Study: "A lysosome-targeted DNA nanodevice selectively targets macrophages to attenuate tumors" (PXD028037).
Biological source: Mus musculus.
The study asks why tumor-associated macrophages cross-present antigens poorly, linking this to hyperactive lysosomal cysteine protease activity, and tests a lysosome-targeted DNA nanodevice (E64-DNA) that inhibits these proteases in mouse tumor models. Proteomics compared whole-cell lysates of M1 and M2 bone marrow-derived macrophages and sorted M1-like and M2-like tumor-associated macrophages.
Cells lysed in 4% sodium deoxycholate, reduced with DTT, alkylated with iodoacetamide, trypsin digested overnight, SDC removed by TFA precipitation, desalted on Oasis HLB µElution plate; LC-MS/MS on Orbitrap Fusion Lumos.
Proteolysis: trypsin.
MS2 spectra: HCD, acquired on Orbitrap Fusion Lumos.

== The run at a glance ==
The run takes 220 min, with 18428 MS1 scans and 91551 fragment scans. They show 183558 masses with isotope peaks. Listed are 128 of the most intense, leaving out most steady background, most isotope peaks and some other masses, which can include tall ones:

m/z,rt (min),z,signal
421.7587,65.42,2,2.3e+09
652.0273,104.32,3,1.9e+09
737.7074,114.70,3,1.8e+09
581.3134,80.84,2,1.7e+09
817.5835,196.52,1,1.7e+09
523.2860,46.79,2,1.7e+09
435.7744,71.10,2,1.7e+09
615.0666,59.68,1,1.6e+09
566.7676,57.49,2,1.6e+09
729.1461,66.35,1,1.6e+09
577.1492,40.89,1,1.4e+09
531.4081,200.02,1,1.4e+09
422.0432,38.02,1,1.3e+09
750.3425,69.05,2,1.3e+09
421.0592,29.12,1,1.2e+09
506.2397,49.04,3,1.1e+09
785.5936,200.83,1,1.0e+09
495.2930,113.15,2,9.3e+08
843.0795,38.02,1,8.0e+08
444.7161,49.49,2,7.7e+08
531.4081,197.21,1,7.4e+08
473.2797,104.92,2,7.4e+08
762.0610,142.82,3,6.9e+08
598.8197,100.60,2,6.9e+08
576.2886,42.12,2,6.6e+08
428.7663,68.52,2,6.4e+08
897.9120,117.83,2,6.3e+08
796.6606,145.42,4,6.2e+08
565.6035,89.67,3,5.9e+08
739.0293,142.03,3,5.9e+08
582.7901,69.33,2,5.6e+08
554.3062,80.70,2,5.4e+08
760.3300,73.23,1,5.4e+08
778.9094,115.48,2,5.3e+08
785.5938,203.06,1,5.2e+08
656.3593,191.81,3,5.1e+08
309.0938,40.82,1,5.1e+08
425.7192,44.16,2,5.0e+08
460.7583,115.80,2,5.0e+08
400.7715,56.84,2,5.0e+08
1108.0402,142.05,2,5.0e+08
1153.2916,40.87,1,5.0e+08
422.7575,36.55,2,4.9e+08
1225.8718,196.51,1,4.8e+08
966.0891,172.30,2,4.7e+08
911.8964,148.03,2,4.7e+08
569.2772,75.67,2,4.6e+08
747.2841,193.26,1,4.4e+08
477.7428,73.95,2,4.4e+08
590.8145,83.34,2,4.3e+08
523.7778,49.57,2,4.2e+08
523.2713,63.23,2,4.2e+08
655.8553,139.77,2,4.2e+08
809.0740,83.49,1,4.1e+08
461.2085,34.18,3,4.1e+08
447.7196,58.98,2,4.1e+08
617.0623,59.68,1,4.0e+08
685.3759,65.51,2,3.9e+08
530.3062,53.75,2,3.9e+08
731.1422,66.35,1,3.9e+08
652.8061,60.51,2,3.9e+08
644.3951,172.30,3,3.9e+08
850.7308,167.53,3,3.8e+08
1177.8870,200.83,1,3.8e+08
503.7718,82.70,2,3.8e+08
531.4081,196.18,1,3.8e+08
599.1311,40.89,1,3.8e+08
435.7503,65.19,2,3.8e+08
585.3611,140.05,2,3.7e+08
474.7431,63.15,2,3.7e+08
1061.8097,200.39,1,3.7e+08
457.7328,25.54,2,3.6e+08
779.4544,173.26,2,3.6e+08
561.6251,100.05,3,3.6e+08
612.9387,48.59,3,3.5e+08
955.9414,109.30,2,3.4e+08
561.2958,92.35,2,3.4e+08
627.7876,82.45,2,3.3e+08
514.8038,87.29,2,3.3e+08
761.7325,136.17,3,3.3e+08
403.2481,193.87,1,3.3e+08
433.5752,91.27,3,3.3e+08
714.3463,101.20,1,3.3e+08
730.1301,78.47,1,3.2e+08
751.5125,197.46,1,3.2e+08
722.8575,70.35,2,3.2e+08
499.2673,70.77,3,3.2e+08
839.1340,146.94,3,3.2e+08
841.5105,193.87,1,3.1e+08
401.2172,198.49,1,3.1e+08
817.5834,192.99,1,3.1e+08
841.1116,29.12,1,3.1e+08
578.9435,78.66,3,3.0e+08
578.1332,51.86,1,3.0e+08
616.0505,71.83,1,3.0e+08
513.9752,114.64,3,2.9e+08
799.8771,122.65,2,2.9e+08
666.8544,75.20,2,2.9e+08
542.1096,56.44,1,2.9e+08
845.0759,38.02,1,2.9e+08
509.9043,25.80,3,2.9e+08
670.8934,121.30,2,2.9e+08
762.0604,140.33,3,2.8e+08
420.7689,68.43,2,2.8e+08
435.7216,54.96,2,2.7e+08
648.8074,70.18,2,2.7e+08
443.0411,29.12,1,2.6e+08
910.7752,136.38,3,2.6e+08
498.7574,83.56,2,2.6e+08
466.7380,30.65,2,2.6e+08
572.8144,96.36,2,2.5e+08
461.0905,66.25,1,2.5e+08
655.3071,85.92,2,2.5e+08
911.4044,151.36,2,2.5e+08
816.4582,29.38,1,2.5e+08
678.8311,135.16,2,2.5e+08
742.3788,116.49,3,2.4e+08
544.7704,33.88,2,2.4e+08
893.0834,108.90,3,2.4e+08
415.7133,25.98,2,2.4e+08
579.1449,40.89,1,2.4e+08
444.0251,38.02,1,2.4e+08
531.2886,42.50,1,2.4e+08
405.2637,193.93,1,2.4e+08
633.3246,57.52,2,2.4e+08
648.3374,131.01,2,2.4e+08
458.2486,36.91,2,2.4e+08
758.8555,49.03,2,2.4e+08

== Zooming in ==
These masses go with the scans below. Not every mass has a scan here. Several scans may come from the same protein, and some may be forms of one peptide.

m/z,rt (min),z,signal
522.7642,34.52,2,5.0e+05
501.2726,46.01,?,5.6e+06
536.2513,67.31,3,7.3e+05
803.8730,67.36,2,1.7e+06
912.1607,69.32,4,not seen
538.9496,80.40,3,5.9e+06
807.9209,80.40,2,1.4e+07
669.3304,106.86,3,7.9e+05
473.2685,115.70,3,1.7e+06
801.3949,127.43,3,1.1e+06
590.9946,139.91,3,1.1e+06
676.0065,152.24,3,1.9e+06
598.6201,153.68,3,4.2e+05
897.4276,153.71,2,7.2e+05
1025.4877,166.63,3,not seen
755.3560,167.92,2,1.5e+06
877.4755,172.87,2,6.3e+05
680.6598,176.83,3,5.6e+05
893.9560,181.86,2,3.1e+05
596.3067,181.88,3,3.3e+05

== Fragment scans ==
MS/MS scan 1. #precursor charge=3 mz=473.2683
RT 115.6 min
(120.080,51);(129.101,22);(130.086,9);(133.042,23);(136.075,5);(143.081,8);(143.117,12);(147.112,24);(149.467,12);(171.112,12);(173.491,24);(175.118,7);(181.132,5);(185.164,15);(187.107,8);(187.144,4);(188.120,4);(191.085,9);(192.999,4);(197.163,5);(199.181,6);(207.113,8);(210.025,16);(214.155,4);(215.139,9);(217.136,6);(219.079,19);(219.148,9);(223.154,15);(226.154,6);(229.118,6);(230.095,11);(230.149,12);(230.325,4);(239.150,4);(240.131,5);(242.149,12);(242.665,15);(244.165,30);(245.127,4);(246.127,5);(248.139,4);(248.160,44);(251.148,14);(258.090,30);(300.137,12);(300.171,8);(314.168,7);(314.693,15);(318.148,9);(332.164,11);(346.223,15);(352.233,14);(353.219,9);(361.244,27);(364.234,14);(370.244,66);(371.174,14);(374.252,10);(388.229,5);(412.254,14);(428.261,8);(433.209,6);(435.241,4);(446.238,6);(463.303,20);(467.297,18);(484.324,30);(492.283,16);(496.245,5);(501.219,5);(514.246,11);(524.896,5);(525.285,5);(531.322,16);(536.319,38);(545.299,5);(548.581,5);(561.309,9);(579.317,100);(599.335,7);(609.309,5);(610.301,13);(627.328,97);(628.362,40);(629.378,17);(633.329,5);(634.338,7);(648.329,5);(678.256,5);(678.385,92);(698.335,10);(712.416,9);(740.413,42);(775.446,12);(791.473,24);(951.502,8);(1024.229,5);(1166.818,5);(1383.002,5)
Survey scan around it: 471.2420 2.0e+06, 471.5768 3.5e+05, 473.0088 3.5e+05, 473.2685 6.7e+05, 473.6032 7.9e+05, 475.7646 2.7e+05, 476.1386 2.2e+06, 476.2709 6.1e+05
Assignments: 147.112 y1 | 248.160 y2 | 361.244 y3 | 492.283 y4 | 579.317 y5 | 678.385 y6 | 791.473 y7 | 951.502 y8 | 370.244 b3 | 467.297 b4 | 627.328 b5 | 314.168 b5^2 | 740.413 b6 | 129.101 y1-18 | 130.086 y1-17 | 230.149 y2-18 | 561.309 y5-18 | 239.150 b2-18 | 240.131 b2-17 | 120.080 b2-18^2 | 352.233 b3-18 | 353.219 b3-17 | 610.301 b5-17 | 599.335 a5 | 712.416 a6 | 187.107 int(VS) | 187.144 int(LT-28) | 191.085 int(SM-28) | 214.155 int(QI-28) | 215.139 int(LT) | 219.079 int(SM) | 230.095 int(PC[Carbamidomethyl]-28) | 242.149 int(QI) | 258.090 int(PC[Carbamidomethyl]) | 300.137 int(VSM-18) | 318.148 int(VSM) | 332.164 int(SML) | 371.174 int(IPC[Carbamidomethyl]) | 433.209 int(SMLT) | 133.042 imm(C(cam))
Candidate sequences:
#1 KQIPC[Carbamidomethyl]IVSMLTK (confidence 99%)

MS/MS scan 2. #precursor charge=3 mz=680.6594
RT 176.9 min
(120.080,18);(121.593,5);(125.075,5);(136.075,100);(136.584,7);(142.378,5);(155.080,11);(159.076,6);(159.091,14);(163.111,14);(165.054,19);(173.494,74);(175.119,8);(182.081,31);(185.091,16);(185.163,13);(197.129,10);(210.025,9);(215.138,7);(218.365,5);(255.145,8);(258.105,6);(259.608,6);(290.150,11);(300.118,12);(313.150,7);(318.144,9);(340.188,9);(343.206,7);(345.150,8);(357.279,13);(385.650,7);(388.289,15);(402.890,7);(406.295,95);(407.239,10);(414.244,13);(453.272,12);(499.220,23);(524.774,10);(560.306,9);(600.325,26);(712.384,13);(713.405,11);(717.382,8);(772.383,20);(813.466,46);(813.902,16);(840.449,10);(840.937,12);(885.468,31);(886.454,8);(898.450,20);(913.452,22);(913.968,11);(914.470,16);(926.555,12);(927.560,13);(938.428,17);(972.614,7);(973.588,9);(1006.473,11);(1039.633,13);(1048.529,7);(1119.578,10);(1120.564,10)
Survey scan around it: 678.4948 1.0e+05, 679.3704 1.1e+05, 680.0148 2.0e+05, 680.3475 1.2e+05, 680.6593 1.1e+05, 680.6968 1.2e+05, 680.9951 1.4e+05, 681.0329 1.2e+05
Assignments: 182.081 y1 | 345.150 y2 | 499.220 y4 | 772.383 b7 | 885.468 b8 | 1048.529 b9 | 1119.578 b10 | 318.144 int(PGY) | 120.080 imm(F) | 136.075 imm(Y)
Candidate sequences:
#1 IPVEADFLYAYSTAPGYY (confidence 90%)

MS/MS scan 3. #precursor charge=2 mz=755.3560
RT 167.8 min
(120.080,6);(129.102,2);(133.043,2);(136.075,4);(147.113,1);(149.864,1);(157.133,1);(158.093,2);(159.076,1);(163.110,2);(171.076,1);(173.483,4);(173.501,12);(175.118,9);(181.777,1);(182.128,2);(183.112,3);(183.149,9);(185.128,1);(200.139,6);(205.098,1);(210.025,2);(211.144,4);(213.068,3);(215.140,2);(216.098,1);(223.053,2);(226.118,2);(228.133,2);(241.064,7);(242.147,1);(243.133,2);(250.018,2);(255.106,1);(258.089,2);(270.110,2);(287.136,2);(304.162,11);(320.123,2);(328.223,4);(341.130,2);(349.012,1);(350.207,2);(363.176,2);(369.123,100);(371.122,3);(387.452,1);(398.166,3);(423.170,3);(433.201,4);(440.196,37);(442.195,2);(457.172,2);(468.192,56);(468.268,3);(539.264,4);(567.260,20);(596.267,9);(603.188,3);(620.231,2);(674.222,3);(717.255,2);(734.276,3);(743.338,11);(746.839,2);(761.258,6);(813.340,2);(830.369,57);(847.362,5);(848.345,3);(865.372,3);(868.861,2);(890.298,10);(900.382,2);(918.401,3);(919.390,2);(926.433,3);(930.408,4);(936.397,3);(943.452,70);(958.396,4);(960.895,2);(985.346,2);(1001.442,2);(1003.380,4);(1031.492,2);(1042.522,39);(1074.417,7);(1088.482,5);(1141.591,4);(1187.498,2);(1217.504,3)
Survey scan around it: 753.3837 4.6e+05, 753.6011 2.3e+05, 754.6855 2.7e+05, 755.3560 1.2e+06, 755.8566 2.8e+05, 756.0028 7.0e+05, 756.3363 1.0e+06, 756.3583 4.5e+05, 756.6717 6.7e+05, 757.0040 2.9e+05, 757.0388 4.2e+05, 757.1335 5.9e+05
Assignments: 175.118 y1 | 304.162 y2 | 433.201 y3 | 596.267 y4 | 743.338 y5 | 830.369 y6 | 943.452 y7 | 1042.522 y8 | 1141.591 y9 | 241.064 b2 | 369.123 b3 | 468.192 b4 | 567.260 b5 | 158.093 y1-17 | 287.136 y2-17 | 813.340 y6-17 | 926.433 y7-17 | 223.053 b2-18 | 213.068 a2 | 341.130 a3 | 440.196 a4 | 539.264 a5 | 746.839 precursor-17^2 | 200.139 int(QV-28) | 226.118 int(PQ) | 228.133 int(QV) | 120.080 imm(F) | 136.075 imm(Y)
Candidate sequences:
#1 C[Pyro-carbamidomethyl]PQVVISFYEER (confidence 75%)

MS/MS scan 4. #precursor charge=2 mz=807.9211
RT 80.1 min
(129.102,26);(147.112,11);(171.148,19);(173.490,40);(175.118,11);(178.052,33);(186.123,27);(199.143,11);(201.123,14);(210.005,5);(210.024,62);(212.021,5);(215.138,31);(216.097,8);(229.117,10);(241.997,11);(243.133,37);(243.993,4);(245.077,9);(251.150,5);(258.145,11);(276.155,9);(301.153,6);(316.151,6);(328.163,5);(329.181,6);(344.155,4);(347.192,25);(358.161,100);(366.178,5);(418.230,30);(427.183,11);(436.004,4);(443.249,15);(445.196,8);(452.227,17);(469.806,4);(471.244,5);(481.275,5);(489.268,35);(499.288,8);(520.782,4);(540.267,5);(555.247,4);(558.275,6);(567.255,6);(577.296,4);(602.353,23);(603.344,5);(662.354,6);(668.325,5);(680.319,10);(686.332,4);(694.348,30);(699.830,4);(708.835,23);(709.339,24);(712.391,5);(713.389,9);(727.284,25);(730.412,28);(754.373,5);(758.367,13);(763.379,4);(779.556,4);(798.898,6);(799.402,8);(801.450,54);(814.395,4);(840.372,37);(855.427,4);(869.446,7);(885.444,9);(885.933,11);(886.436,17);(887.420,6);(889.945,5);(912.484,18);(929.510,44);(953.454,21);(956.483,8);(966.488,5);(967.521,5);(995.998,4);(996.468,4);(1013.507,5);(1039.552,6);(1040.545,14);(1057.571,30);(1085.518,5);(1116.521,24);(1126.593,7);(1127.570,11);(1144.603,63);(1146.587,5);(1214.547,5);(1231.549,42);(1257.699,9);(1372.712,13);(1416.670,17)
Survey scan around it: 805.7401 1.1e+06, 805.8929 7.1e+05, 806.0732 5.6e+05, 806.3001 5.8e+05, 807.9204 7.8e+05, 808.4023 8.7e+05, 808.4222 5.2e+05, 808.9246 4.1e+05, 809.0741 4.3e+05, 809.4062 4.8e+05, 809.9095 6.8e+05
Assignments: 147.112 y1 | 276.155 y2 | 347.192 y3 | 418.230 y4 | 489.268 y5 | 602.353 y6 | 730.412 y7 | 801.450 y8 | 929.510 y9 | 1057.571 y10 | 1144.603 y11 | 1257.699 y12 | 1372.712 y13 | 243.133 b2 | 358.161 b3 | 471.244 b4 | 558.275 b5 | 686.332 b6 | 814.395 b7 | 885.444 b8 | 1013.507 b9 | 1126.593 b10 | 129.102 y1-18 | 258.145 y2-18 | 329.181 y3-18 | 712.391 y7-18 | 713.389 y7-17 | 912.484 y9-17 | 1039.552 y10-18 | 1040.545 y10-17 | 520.782 y10-17^2 | 1127.570 y11-17 | 540.267 b5-18 | 668.325 b6-18 | 996.468 b9-17 | 215.138 a2 | 443.249 a4 | 799.402 precursor-17^2 | 201.123 int(LS) | 216.097 int(SQ) | 229.117 int(DL) | 245.077 int(ED) | 316.151 int(DLS) | 328.163 int(QQA) | 344.155 int(SQQ) | 445.196 int(EDLS)
Candidate sequences:
#1 IEDLSQQAQLAAAEK (confidence 99%)
Probably co-isolated: VVGKDYLLC[Carbamidomethyl]DYNR [z=2] - 175.118 y1 | 199.143 b2 | 452.227 y3 | 499.288 b5 | 567.255 y4 | 662.354 b6 | 727.284 y5 | 840.372 y6 | 953.454 y7 | 1116.521 y8 | 1231.549 y9 | 1416.670 y11

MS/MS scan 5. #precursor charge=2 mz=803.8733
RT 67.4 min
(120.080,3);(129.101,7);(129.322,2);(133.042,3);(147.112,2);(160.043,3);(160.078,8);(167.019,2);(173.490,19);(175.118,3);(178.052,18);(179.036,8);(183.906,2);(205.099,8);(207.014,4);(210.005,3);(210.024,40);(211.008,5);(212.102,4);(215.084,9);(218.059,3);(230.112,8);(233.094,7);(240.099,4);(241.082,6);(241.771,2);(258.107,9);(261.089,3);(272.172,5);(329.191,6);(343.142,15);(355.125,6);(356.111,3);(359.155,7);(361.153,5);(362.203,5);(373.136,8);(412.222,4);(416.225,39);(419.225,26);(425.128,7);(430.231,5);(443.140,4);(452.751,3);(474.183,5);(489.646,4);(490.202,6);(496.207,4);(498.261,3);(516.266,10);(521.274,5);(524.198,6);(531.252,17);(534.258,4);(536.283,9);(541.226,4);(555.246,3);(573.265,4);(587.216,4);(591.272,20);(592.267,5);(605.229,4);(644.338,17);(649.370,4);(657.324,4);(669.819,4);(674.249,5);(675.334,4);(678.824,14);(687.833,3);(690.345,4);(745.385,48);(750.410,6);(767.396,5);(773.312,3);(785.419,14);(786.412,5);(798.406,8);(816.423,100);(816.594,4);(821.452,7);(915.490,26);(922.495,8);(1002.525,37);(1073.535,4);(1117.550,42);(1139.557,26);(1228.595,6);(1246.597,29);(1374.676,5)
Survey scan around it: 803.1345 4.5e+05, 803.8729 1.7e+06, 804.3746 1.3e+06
Assignments: 175.118 y1 | 272.172 y2 | 329.191 y3 | 416.225 y4 | 531.252 y5 | 644.338 y6 | 745.385 y7 | 816.423 y8 | 915.490 y9 | 1002.525 y10 | 1117.550 y11 | 1246.597 y12 | 1374.676 y13 | 687.833 y13^2 | 233.094 b2 | 361.153 b3 | 490.202 b4 | 605.229 b5 | 798.406 y8-18 | 1228.595 y12-18 | 678.824 y13-18^2 | 215.084 b2-18 | 343.142 b3-18 | 587.216 b5-18 | 674.249 b6-18 | 773.312 b7-18 | 205.099 a2 | 212.102 int(TQ-18) | 230.112 int(TQ) | 240.099 int(QE-18) | 258.107 int(QE) | 355.125 int(QED-18) | 359.155 int(TQE) | 373.136 int(QED) | 474.183 int(TQED)
Candidate sequences:
#1 MTQEDSVATLDSGPR (confidence 99%)

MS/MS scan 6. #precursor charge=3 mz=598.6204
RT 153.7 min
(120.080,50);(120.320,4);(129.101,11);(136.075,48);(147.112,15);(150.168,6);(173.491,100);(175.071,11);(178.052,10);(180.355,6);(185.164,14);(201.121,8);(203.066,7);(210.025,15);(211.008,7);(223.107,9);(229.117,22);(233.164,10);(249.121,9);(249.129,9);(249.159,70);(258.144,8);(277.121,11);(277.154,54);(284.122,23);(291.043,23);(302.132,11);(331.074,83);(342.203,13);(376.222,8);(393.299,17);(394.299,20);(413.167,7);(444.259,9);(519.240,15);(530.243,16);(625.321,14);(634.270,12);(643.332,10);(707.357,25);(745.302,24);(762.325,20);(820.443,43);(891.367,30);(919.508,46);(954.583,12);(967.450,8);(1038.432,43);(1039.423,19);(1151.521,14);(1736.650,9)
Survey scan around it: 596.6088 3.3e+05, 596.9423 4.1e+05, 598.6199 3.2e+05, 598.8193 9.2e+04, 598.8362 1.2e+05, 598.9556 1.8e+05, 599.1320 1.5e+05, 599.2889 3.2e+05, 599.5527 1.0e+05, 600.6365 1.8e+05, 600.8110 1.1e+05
Assignments: 147.112 y1 | 519.240 y4 | 634.270 y5 | 762.325 y6 | 891.367 y7 | 1038.432 y8 | 1151.521 y9 | 203.066 b2 | 302.132 b3 | 530.243 b5 | 643.332 b6 | 129.101 y1-18 | 258.144 y2-18 | 745.302 y6-17 | 284.122 b3-18 | 625.321 b6-18 | 175.071 a2 | 342.203 int(VEI) | 120.080 imm(F)
Candidate sequences:
#1 DSVVEILFEQDNEEK (confidence 99%)
Probably co-isolated: YLVLANMLMK [z=2] - 277.154 b2 | 376.222 b3 | 707.357 y6 | 820.443 y7 | 919.508 y8

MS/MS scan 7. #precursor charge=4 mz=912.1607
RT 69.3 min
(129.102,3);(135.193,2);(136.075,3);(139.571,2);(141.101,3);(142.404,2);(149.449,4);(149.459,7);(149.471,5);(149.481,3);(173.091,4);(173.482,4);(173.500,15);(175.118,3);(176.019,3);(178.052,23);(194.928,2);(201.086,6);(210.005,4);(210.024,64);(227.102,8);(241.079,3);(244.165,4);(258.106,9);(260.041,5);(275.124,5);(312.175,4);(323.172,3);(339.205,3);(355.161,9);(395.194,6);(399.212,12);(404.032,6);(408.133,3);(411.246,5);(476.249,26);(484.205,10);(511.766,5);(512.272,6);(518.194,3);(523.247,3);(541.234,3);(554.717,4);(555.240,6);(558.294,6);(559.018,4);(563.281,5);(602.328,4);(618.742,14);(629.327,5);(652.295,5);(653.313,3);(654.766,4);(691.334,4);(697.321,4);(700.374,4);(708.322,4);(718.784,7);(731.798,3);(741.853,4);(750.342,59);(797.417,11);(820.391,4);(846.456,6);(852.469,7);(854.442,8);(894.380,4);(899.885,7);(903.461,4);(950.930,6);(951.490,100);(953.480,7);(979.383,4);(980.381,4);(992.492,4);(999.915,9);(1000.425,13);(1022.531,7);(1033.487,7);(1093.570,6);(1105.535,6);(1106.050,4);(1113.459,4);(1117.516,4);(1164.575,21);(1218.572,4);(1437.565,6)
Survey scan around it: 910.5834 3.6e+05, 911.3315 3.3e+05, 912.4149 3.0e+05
Assignments: no ion series assigned
Candidate sequences: unidentified

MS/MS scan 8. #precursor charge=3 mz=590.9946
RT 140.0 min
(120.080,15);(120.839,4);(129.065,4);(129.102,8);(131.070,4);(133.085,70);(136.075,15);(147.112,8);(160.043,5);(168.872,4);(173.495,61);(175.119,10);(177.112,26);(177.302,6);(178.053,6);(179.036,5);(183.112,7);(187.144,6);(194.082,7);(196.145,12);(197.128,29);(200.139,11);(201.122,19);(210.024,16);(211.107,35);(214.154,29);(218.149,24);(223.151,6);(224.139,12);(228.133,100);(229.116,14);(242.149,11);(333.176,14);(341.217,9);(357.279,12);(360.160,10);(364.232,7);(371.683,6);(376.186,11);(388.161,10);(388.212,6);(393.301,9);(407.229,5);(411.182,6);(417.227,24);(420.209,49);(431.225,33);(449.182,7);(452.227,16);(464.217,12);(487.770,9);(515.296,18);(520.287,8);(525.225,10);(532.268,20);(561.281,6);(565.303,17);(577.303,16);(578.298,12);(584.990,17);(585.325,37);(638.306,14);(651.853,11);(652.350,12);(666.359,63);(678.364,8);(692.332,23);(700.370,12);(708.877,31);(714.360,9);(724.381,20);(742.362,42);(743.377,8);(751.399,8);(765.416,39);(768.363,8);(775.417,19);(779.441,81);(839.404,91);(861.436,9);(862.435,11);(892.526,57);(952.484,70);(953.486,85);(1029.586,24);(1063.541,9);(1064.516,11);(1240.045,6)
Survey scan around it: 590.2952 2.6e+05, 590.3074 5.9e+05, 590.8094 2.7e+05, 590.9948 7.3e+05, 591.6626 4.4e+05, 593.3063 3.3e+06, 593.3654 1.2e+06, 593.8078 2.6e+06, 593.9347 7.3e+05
Assignments: 175.119 y1 | 452.227 y3 | 666.359 y5 | 779.441 y6 | 892.526 y7 | 1029.586 y8 | 515.296 y8^2 | 651.853 y10^2 | 708.877 y11^2 | 765.416 y12^2 | 242.149 b2 | 224.139 b2-18 | 724.381 b6-18 | 861.436 b7-18 | 431.225 b7-18^2 | 487.770 b8-18^2 | 214.154 a2 | 584.990 precursor-18^3 | 585.325 precursor-17^3 | 364.232 int(LHI) | 411.182 int(C[Carbamidomethyl]LH) | 525.225 int(NC[Carbamidomethyl]LH) | 136.075 imm(Y) | 652.350 y10^2 M+1
Candidate sequences:
#1 QLLNC[Carbamidomethyl]LHIITLYNR (confidence 99%)
Probably co-isolated: VQIFDLMDAK [z=2] - 147.112 y1 | 218.149 y2 | 228.133 b2 | 333.176 y3 | 341.217 b3 | 464.217 y4 | 577.303 y5 | 692.332 y6 | 952.484 y8

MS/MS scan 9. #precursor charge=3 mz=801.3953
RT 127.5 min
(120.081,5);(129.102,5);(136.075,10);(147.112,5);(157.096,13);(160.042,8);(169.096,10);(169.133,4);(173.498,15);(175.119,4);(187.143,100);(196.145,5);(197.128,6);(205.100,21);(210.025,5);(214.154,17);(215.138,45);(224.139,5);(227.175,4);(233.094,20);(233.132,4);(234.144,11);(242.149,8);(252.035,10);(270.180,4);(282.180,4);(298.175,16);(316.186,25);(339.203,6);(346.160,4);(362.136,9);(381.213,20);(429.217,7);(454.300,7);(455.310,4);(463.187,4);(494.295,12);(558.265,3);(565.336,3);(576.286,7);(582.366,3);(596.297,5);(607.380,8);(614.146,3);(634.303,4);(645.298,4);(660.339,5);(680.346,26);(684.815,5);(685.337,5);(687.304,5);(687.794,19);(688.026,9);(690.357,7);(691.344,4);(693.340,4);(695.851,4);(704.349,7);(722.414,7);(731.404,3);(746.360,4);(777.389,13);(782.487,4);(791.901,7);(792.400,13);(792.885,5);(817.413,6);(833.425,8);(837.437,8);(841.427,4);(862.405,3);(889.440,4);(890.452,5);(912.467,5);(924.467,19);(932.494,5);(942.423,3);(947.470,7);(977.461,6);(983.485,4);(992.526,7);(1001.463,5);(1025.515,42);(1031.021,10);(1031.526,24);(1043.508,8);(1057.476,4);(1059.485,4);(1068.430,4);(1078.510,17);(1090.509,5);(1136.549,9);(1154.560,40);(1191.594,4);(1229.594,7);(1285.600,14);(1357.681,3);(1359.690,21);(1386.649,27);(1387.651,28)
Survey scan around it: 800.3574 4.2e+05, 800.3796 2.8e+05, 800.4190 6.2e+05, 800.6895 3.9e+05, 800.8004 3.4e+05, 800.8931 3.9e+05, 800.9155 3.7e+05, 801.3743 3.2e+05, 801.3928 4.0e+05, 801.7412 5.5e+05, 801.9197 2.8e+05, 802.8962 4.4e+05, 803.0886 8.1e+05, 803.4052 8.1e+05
Assignments: no ion series assigned
Candidate sequences: none found

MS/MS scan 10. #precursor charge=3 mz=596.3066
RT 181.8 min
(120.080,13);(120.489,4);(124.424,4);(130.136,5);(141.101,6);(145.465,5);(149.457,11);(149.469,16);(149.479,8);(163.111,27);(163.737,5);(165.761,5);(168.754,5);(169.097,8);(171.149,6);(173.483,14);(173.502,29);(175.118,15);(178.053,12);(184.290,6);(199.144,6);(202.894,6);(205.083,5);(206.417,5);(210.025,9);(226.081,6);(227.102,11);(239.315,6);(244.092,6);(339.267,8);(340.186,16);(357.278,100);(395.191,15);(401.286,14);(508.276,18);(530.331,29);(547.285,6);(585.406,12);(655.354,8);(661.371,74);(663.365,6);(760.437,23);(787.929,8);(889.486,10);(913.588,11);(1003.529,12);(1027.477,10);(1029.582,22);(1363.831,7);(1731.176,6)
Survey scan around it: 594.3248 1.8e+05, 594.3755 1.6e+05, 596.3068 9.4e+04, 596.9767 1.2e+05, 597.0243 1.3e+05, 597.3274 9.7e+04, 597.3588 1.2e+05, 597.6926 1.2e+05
Assignments: 175.118 y1 | 401.286 y3 | 530.331 y4 | 661.371 y5 | 760.437 y6 | 889.486 y7 | 1003.529 y8 | 169.097 b2 | 395.191 b4 | 508.276 b5 | 655.354 b6 | 1027.477 b9 | 141.101 a2 | 340.186 int(PEI) | 120.080 imm(F)
Candidate sequences:
#1 PAPEIFENEVMELLR (confidence 99%)

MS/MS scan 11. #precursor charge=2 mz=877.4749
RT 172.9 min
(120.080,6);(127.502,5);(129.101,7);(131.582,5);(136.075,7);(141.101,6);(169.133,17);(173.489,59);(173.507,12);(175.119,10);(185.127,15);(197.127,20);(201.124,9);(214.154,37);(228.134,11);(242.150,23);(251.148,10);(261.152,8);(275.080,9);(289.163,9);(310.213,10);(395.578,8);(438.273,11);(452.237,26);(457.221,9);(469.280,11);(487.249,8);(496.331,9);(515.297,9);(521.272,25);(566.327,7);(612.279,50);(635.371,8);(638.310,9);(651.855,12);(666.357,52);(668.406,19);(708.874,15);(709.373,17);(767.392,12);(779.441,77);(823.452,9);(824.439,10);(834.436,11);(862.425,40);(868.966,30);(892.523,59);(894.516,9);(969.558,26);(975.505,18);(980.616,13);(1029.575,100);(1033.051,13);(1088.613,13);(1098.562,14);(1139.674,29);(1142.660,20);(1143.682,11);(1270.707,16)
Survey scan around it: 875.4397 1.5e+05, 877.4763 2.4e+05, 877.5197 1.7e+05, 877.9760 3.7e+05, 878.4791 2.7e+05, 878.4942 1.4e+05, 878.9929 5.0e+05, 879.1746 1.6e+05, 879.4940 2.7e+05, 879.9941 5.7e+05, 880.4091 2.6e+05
Compared with scan 8, the neutral mass is about 17.03 Da lighter. The peaks in common include that scan's y1, y5, y6, y7, y8, y8^2 and y11^2.
Assignments: 175.119 y1 | 289.163 y2 | 666.357 y5 | 779.441 y6 | 892.523 y7 | 1029.575 y8 | 515.297 y8^2 | 1142.660 y9 | 708.874 y11^2 | 612.279 b5 | 862.425 b7 | 975.505 b8 | 651.855 b11^2 | 197.127 a2 | 310.213 a3 | 868.966 precursor-17^2 | 228.134 int(LN) | 251.148 int(LH) | 275.080 int(NC[Carbamidomethyl]) | 136.075 imm(Y) | 709.373 y11^2 M+1
Candidate sequences:
#1 [Gln->pyro-Glu]-QLLNC[Carbamidomethyl]LHIITLYNR (confidence 99%)

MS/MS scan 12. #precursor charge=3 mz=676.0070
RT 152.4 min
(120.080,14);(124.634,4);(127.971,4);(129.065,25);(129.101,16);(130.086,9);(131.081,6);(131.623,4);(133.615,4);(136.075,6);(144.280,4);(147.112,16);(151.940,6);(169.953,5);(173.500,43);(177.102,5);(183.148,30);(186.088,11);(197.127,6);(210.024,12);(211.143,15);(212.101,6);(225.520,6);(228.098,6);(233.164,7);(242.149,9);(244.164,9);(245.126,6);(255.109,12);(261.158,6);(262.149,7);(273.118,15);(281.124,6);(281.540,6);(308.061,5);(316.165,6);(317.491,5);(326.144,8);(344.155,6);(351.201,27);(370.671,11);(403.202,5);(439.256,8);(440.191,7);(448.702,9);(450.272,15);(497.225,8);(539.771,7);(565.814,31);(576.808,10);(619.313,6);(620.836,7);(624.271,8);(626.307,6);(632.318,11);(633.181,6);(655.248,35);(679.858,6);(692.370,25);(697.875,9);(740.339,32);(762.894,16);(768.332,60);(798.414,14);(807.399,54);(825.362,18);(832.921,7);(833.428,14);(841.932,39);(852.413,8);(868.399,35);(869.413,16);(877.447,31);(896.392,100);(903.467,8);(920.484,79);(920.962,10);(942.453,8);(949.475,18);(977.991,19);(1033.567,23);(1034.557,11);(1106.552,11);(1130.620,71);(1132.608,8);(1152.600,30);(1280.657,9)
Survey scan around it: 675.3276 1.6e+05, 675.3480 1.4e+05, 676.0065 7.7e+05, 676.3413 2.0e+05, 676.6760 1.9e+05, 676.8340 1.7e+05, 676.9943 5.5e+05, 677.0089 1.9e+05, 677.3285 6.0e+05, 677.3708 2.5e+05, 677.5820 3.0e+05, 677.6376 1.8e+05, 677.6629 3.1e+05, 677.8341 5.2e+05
Assignments: no ion series assigned
Candidate sequences: unknown

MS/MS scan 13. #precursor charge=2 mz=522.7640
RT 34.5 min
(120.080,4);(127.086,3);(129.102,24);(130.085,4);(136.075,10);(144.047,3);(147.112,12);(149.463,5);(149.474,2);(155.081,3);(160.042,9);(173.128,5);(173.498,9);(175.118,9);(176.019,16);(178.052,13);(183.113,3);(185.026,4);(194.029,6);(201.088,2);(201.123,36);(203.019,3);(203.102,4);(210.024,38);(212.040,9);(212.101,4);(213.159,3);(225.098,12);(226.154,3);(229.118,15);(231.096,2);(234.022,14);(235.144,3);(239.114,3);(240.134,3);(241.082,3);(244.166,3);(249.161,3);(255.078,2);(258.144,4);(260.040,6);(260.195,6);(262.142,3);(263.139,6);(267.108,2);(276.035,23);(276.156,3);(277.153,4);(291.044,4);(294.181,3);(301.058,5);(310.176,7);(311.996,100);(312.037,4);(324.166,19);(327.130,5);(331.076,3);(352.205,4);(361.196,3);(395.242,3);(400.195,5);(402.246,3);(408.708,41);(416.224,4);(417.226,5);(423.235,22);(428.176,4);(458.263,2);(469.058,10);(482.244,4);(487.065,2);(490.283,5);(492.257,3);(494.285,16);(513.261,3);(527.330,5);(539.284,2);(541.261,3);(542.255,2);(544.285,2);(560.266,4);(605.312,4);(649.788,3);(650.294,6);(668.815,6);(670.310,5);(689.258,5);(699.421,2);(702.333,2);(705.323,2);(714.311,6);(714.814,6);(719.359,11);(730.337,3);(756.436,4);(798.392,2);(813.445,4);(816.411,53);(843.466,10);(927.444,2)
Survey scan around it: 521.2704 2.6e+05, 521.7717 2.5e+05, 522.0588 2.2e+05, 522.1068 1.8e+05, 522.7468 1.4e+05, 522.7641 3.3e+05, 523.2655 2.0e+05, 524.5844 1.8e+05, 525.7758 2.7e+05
Assignments: 147.112 y1 | 276.156 y2 | 490.283 y4 | 605.312 y5 | 719.359 y6 | 816.411 y7 | 408.708 y7^2 | 229.118 b2 | 129.102 y1-18 | 130.085 y1-17 | 258.144 y2-18 | 702.333 y6-17 | 798.392 y7-18 | 400.195 y7-17^2 | 927.444 y8-18 | 201.123 a2 | 327.130 int(PND) | 428.176 int(PNDT) | 541.261 int(PNDTL)
Candidate sequences:
#1 VEPNDTLEK (confidence 99%)

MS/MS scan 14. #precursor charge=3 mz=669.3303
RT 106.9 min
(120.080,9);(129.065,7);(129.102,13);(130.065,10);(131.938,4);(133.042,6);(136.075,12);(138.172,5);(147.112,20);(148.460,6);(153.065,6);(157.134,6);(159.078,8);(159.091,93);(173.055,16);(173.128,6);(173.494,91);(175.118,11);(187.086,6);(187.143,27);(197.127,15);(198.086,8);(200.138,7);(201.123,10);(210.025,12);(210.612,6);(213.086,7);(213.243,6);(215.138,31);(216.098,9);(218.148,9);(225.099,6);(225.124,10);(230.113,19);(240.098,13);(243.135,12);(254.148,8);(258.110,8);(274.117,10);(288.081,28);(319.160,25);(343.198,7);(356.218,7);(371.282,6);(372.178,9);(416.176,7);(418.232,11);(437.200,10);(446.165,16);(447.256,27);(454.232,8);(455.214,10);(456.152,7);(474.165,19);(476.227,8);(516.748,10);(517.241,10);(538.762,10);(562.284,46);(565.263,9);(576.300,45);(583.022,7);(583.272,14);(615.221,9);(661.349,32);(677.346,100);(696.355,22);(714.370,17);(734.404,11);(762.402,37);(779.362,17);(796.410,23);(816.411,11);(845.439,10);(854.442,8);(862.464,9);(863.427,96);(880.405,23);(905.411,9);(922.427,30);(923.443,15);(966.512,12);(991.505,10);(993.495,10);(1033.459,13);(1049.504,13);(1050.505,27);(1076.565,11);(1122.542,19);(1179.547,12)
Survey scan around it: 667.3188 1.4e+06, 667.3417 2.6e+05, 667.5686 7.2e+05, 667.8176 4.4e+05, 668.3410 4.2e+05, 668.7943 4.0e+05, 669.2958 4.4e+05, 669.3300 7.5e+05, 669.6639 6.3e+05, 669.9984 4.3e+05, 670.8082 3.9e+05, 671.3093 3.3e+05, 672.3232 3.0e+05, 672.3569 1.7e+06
Assignments: 147.112 y1 | 218.148 y2 | 447.256 y5 | 562.284 y6 | 661.349 y7 | 762.402 y8 | 922.427 y9 | 1050.505 y10 | 1179.547 y11 | 243.135 b2 | 372.178 b3 | 714.370 b6 | 129.102 y1-18 | 200.138 y2-18 | 201.123 y2-17 | 905.411 y9-17 | 1033.459 y10-17 | 516.748 y10-18^2 | 517.241 y10-17^2 | 225.124 b2-18 | 455.214 b4-18 | 583.272 b5-18 | 696.355 b6-18 | 215.138 a2 | 230.113 int(TGA) | 343.198 int(TQL) | 356.218 int(LLE) | 133.042 imm(C(cam))
Candidate sequences:
#1 ELETQLLEQC[Carbamidomethyl]TVDTGAAK (confidence 99%)

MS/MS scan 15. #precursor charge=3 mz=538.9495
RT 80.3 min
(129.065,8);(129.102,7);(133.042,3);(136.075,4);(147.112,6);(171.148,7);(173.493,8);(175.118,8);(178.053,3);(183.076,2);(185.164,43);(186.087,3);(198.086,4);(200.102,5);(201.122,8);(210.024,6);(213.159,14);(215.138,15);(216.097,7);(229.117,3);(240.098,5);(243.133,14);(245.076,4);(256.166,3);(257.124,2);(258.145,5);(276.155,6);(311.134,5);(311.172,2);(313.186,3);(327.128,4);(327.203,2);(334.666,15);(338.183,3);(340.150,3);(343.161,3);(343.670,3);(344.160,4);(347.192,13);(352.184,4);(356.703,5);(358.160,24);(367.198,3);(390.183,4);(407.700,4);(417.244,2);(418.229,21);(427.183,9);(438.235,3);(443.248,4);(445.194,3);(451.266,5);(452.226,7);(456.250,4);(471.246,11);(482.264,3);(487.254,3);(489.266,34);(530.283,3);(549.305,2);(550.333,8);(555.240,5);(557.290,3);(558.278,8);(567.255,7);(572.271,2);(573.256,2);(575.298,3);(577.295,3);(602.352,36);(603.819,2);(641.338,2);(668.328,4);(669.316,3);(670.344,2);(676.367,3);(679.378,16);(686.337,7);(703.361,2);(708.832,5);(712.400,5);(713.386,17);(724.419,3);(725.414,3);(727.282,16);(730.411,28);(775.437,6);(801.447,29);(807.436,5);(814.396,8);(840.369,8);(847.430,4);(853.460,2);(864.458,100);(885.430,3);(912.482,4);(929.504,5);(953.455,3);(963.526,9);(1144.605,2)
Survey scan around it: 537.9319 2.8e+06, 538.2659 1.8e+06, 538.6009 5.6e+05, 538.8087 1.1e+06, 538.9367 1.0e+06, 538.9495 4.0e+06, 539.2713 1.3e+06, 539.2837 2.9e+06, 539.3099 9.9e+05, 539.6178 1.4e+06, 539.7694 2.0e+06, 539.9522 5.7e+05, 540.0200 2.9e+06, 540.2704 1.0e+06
Same neutral mass as scan 4, in a different charge state and at about the same time. The peaks in common include scan 4's y3, y4, y5, y6, y7, y8, y9 and y11.
Assignments: 147.112 y1 | 276.155 y2 | 347.192 y3 | 418.229 y4 | 489.266 y5 | 602.352 y6 | 730.411 y7 | 801.447 y8 | 929.504 y9 | 1144.605 y11 | 243.133 b2 | 358.160 b3 | 471.246 b4 | 558.278 b5 | 686.337 b6 | 814.396 b7 | 885.430 b8 | 129.102 y1-18 | 258.145 y2-18 | 712.400 y7-18 | 713.386 y7-17 | 356.703 y7-18^2 | 912.482 y9-17 | 456.250 y9-18^2 | 340.150 b3-18 | 668.328 b6-18 | 669.316 b6-17 | 215.138 a2 | 443.248 a4 | 530.283 a5 | 313.186 int(AQL) | 327.203 int(LAAA) | 343.161 int(AAAE) | 445.194 int(EDLS)
Candidate sequences:
#1 IEDLSQQAQLAAAEK (confidence 99%)
Probably co-isolated: VVGKDYLLC[Carbamidomethyl]DYNR [z=3] - 175.118 y1 | 256.166 b3 | 452.226 y3 | 567.255 y4 | 727.282 y5 | 775.437 b7 | 840.369 y6 | 953.455 y7

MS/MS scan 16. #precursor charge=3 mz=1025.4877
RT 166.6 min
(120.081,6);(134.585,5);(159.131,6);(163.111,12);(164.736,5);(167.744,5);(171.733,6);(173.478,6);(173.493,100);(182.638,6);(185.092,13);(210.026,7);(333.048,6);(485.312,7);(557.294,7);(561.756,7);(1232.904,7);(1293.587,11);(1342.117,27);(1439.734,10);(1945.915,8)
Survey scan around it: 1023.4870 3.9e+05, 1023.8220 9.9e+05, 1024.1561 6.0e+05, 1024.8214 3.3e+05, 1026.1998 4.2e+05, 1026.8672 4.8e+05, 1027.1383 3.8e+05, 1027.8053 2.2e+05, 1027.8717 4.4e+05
Assignments: no ion series assigned
Candidate sequences: none found

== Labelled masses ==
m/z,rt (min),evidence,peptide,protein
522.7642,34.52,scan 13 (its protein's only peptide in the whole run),VEPNDTLEK,Cers5 (rests on one peptide)
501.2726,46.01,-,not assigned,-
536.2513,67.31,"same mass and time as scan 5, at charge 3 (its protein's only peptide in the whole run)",MTQEDSVATLDSGPR,Hide1 (rests on one peptide)
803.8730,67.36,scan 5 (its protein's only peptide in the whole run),MTQEDSVATLDSGPR,Hide1 (rests on one peptide)
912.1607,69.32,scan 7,not assigned,-
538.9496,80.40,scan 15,IEDLSQQAQLAAAEK,Naca
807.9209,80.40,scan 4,IEDLSQQAQLAAAEK,Naca
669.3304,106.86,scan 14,ELETQLLEQC[Carbamidomethyl]TVDTGAAK,Actr10
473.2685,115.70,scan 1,KQIPC[Carbamidomethyl]IVSMLTK,Casp3
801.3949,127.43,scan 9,not assigned,-
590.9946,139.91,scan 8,QLLNC[Carbamidomethyl]LHIITLYNR,Pygb (or a close relative)
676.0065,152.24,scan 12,not assigned,-
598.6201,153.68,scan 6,DSVVEILFEQDNEEK,Actr10
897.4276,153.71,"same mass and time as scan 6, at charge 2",DSVVEILFEQDNEEK,Actr10
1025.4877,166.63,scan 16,not assigned,-
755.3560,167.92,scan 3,C[Pyro-carbamidomethyl]PQVVISFYEER (uncertain),"Cbx1, if the peptide is right"
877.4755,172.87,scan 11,[Gln->pyro-Glu]-QLLNC[Carbamidomethyl]LHIITLYNR,Pygb (or a close relative)
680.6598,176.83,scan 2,IPVEADFLYAYSTAPGYY,Casp3
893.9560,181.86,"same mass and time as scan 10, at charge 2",PAPEIFENEVMELLR,Sdhaf2
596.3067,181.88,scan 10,PAPEIFENEVMELLR,Sdhaf2

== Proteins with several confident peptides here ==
- Scans 1 and 2: 2 peptides of Caspase-3 (Casp3, P70677). These scans cover residues 187-204 and 260-271 of its 277 residues.
- Scans 6 and 14: 2 peptides of Actin-related protein 10 (Actr10, Q9QZB7). These scans cover residues 174-191 and 264-278 of its 417 residues.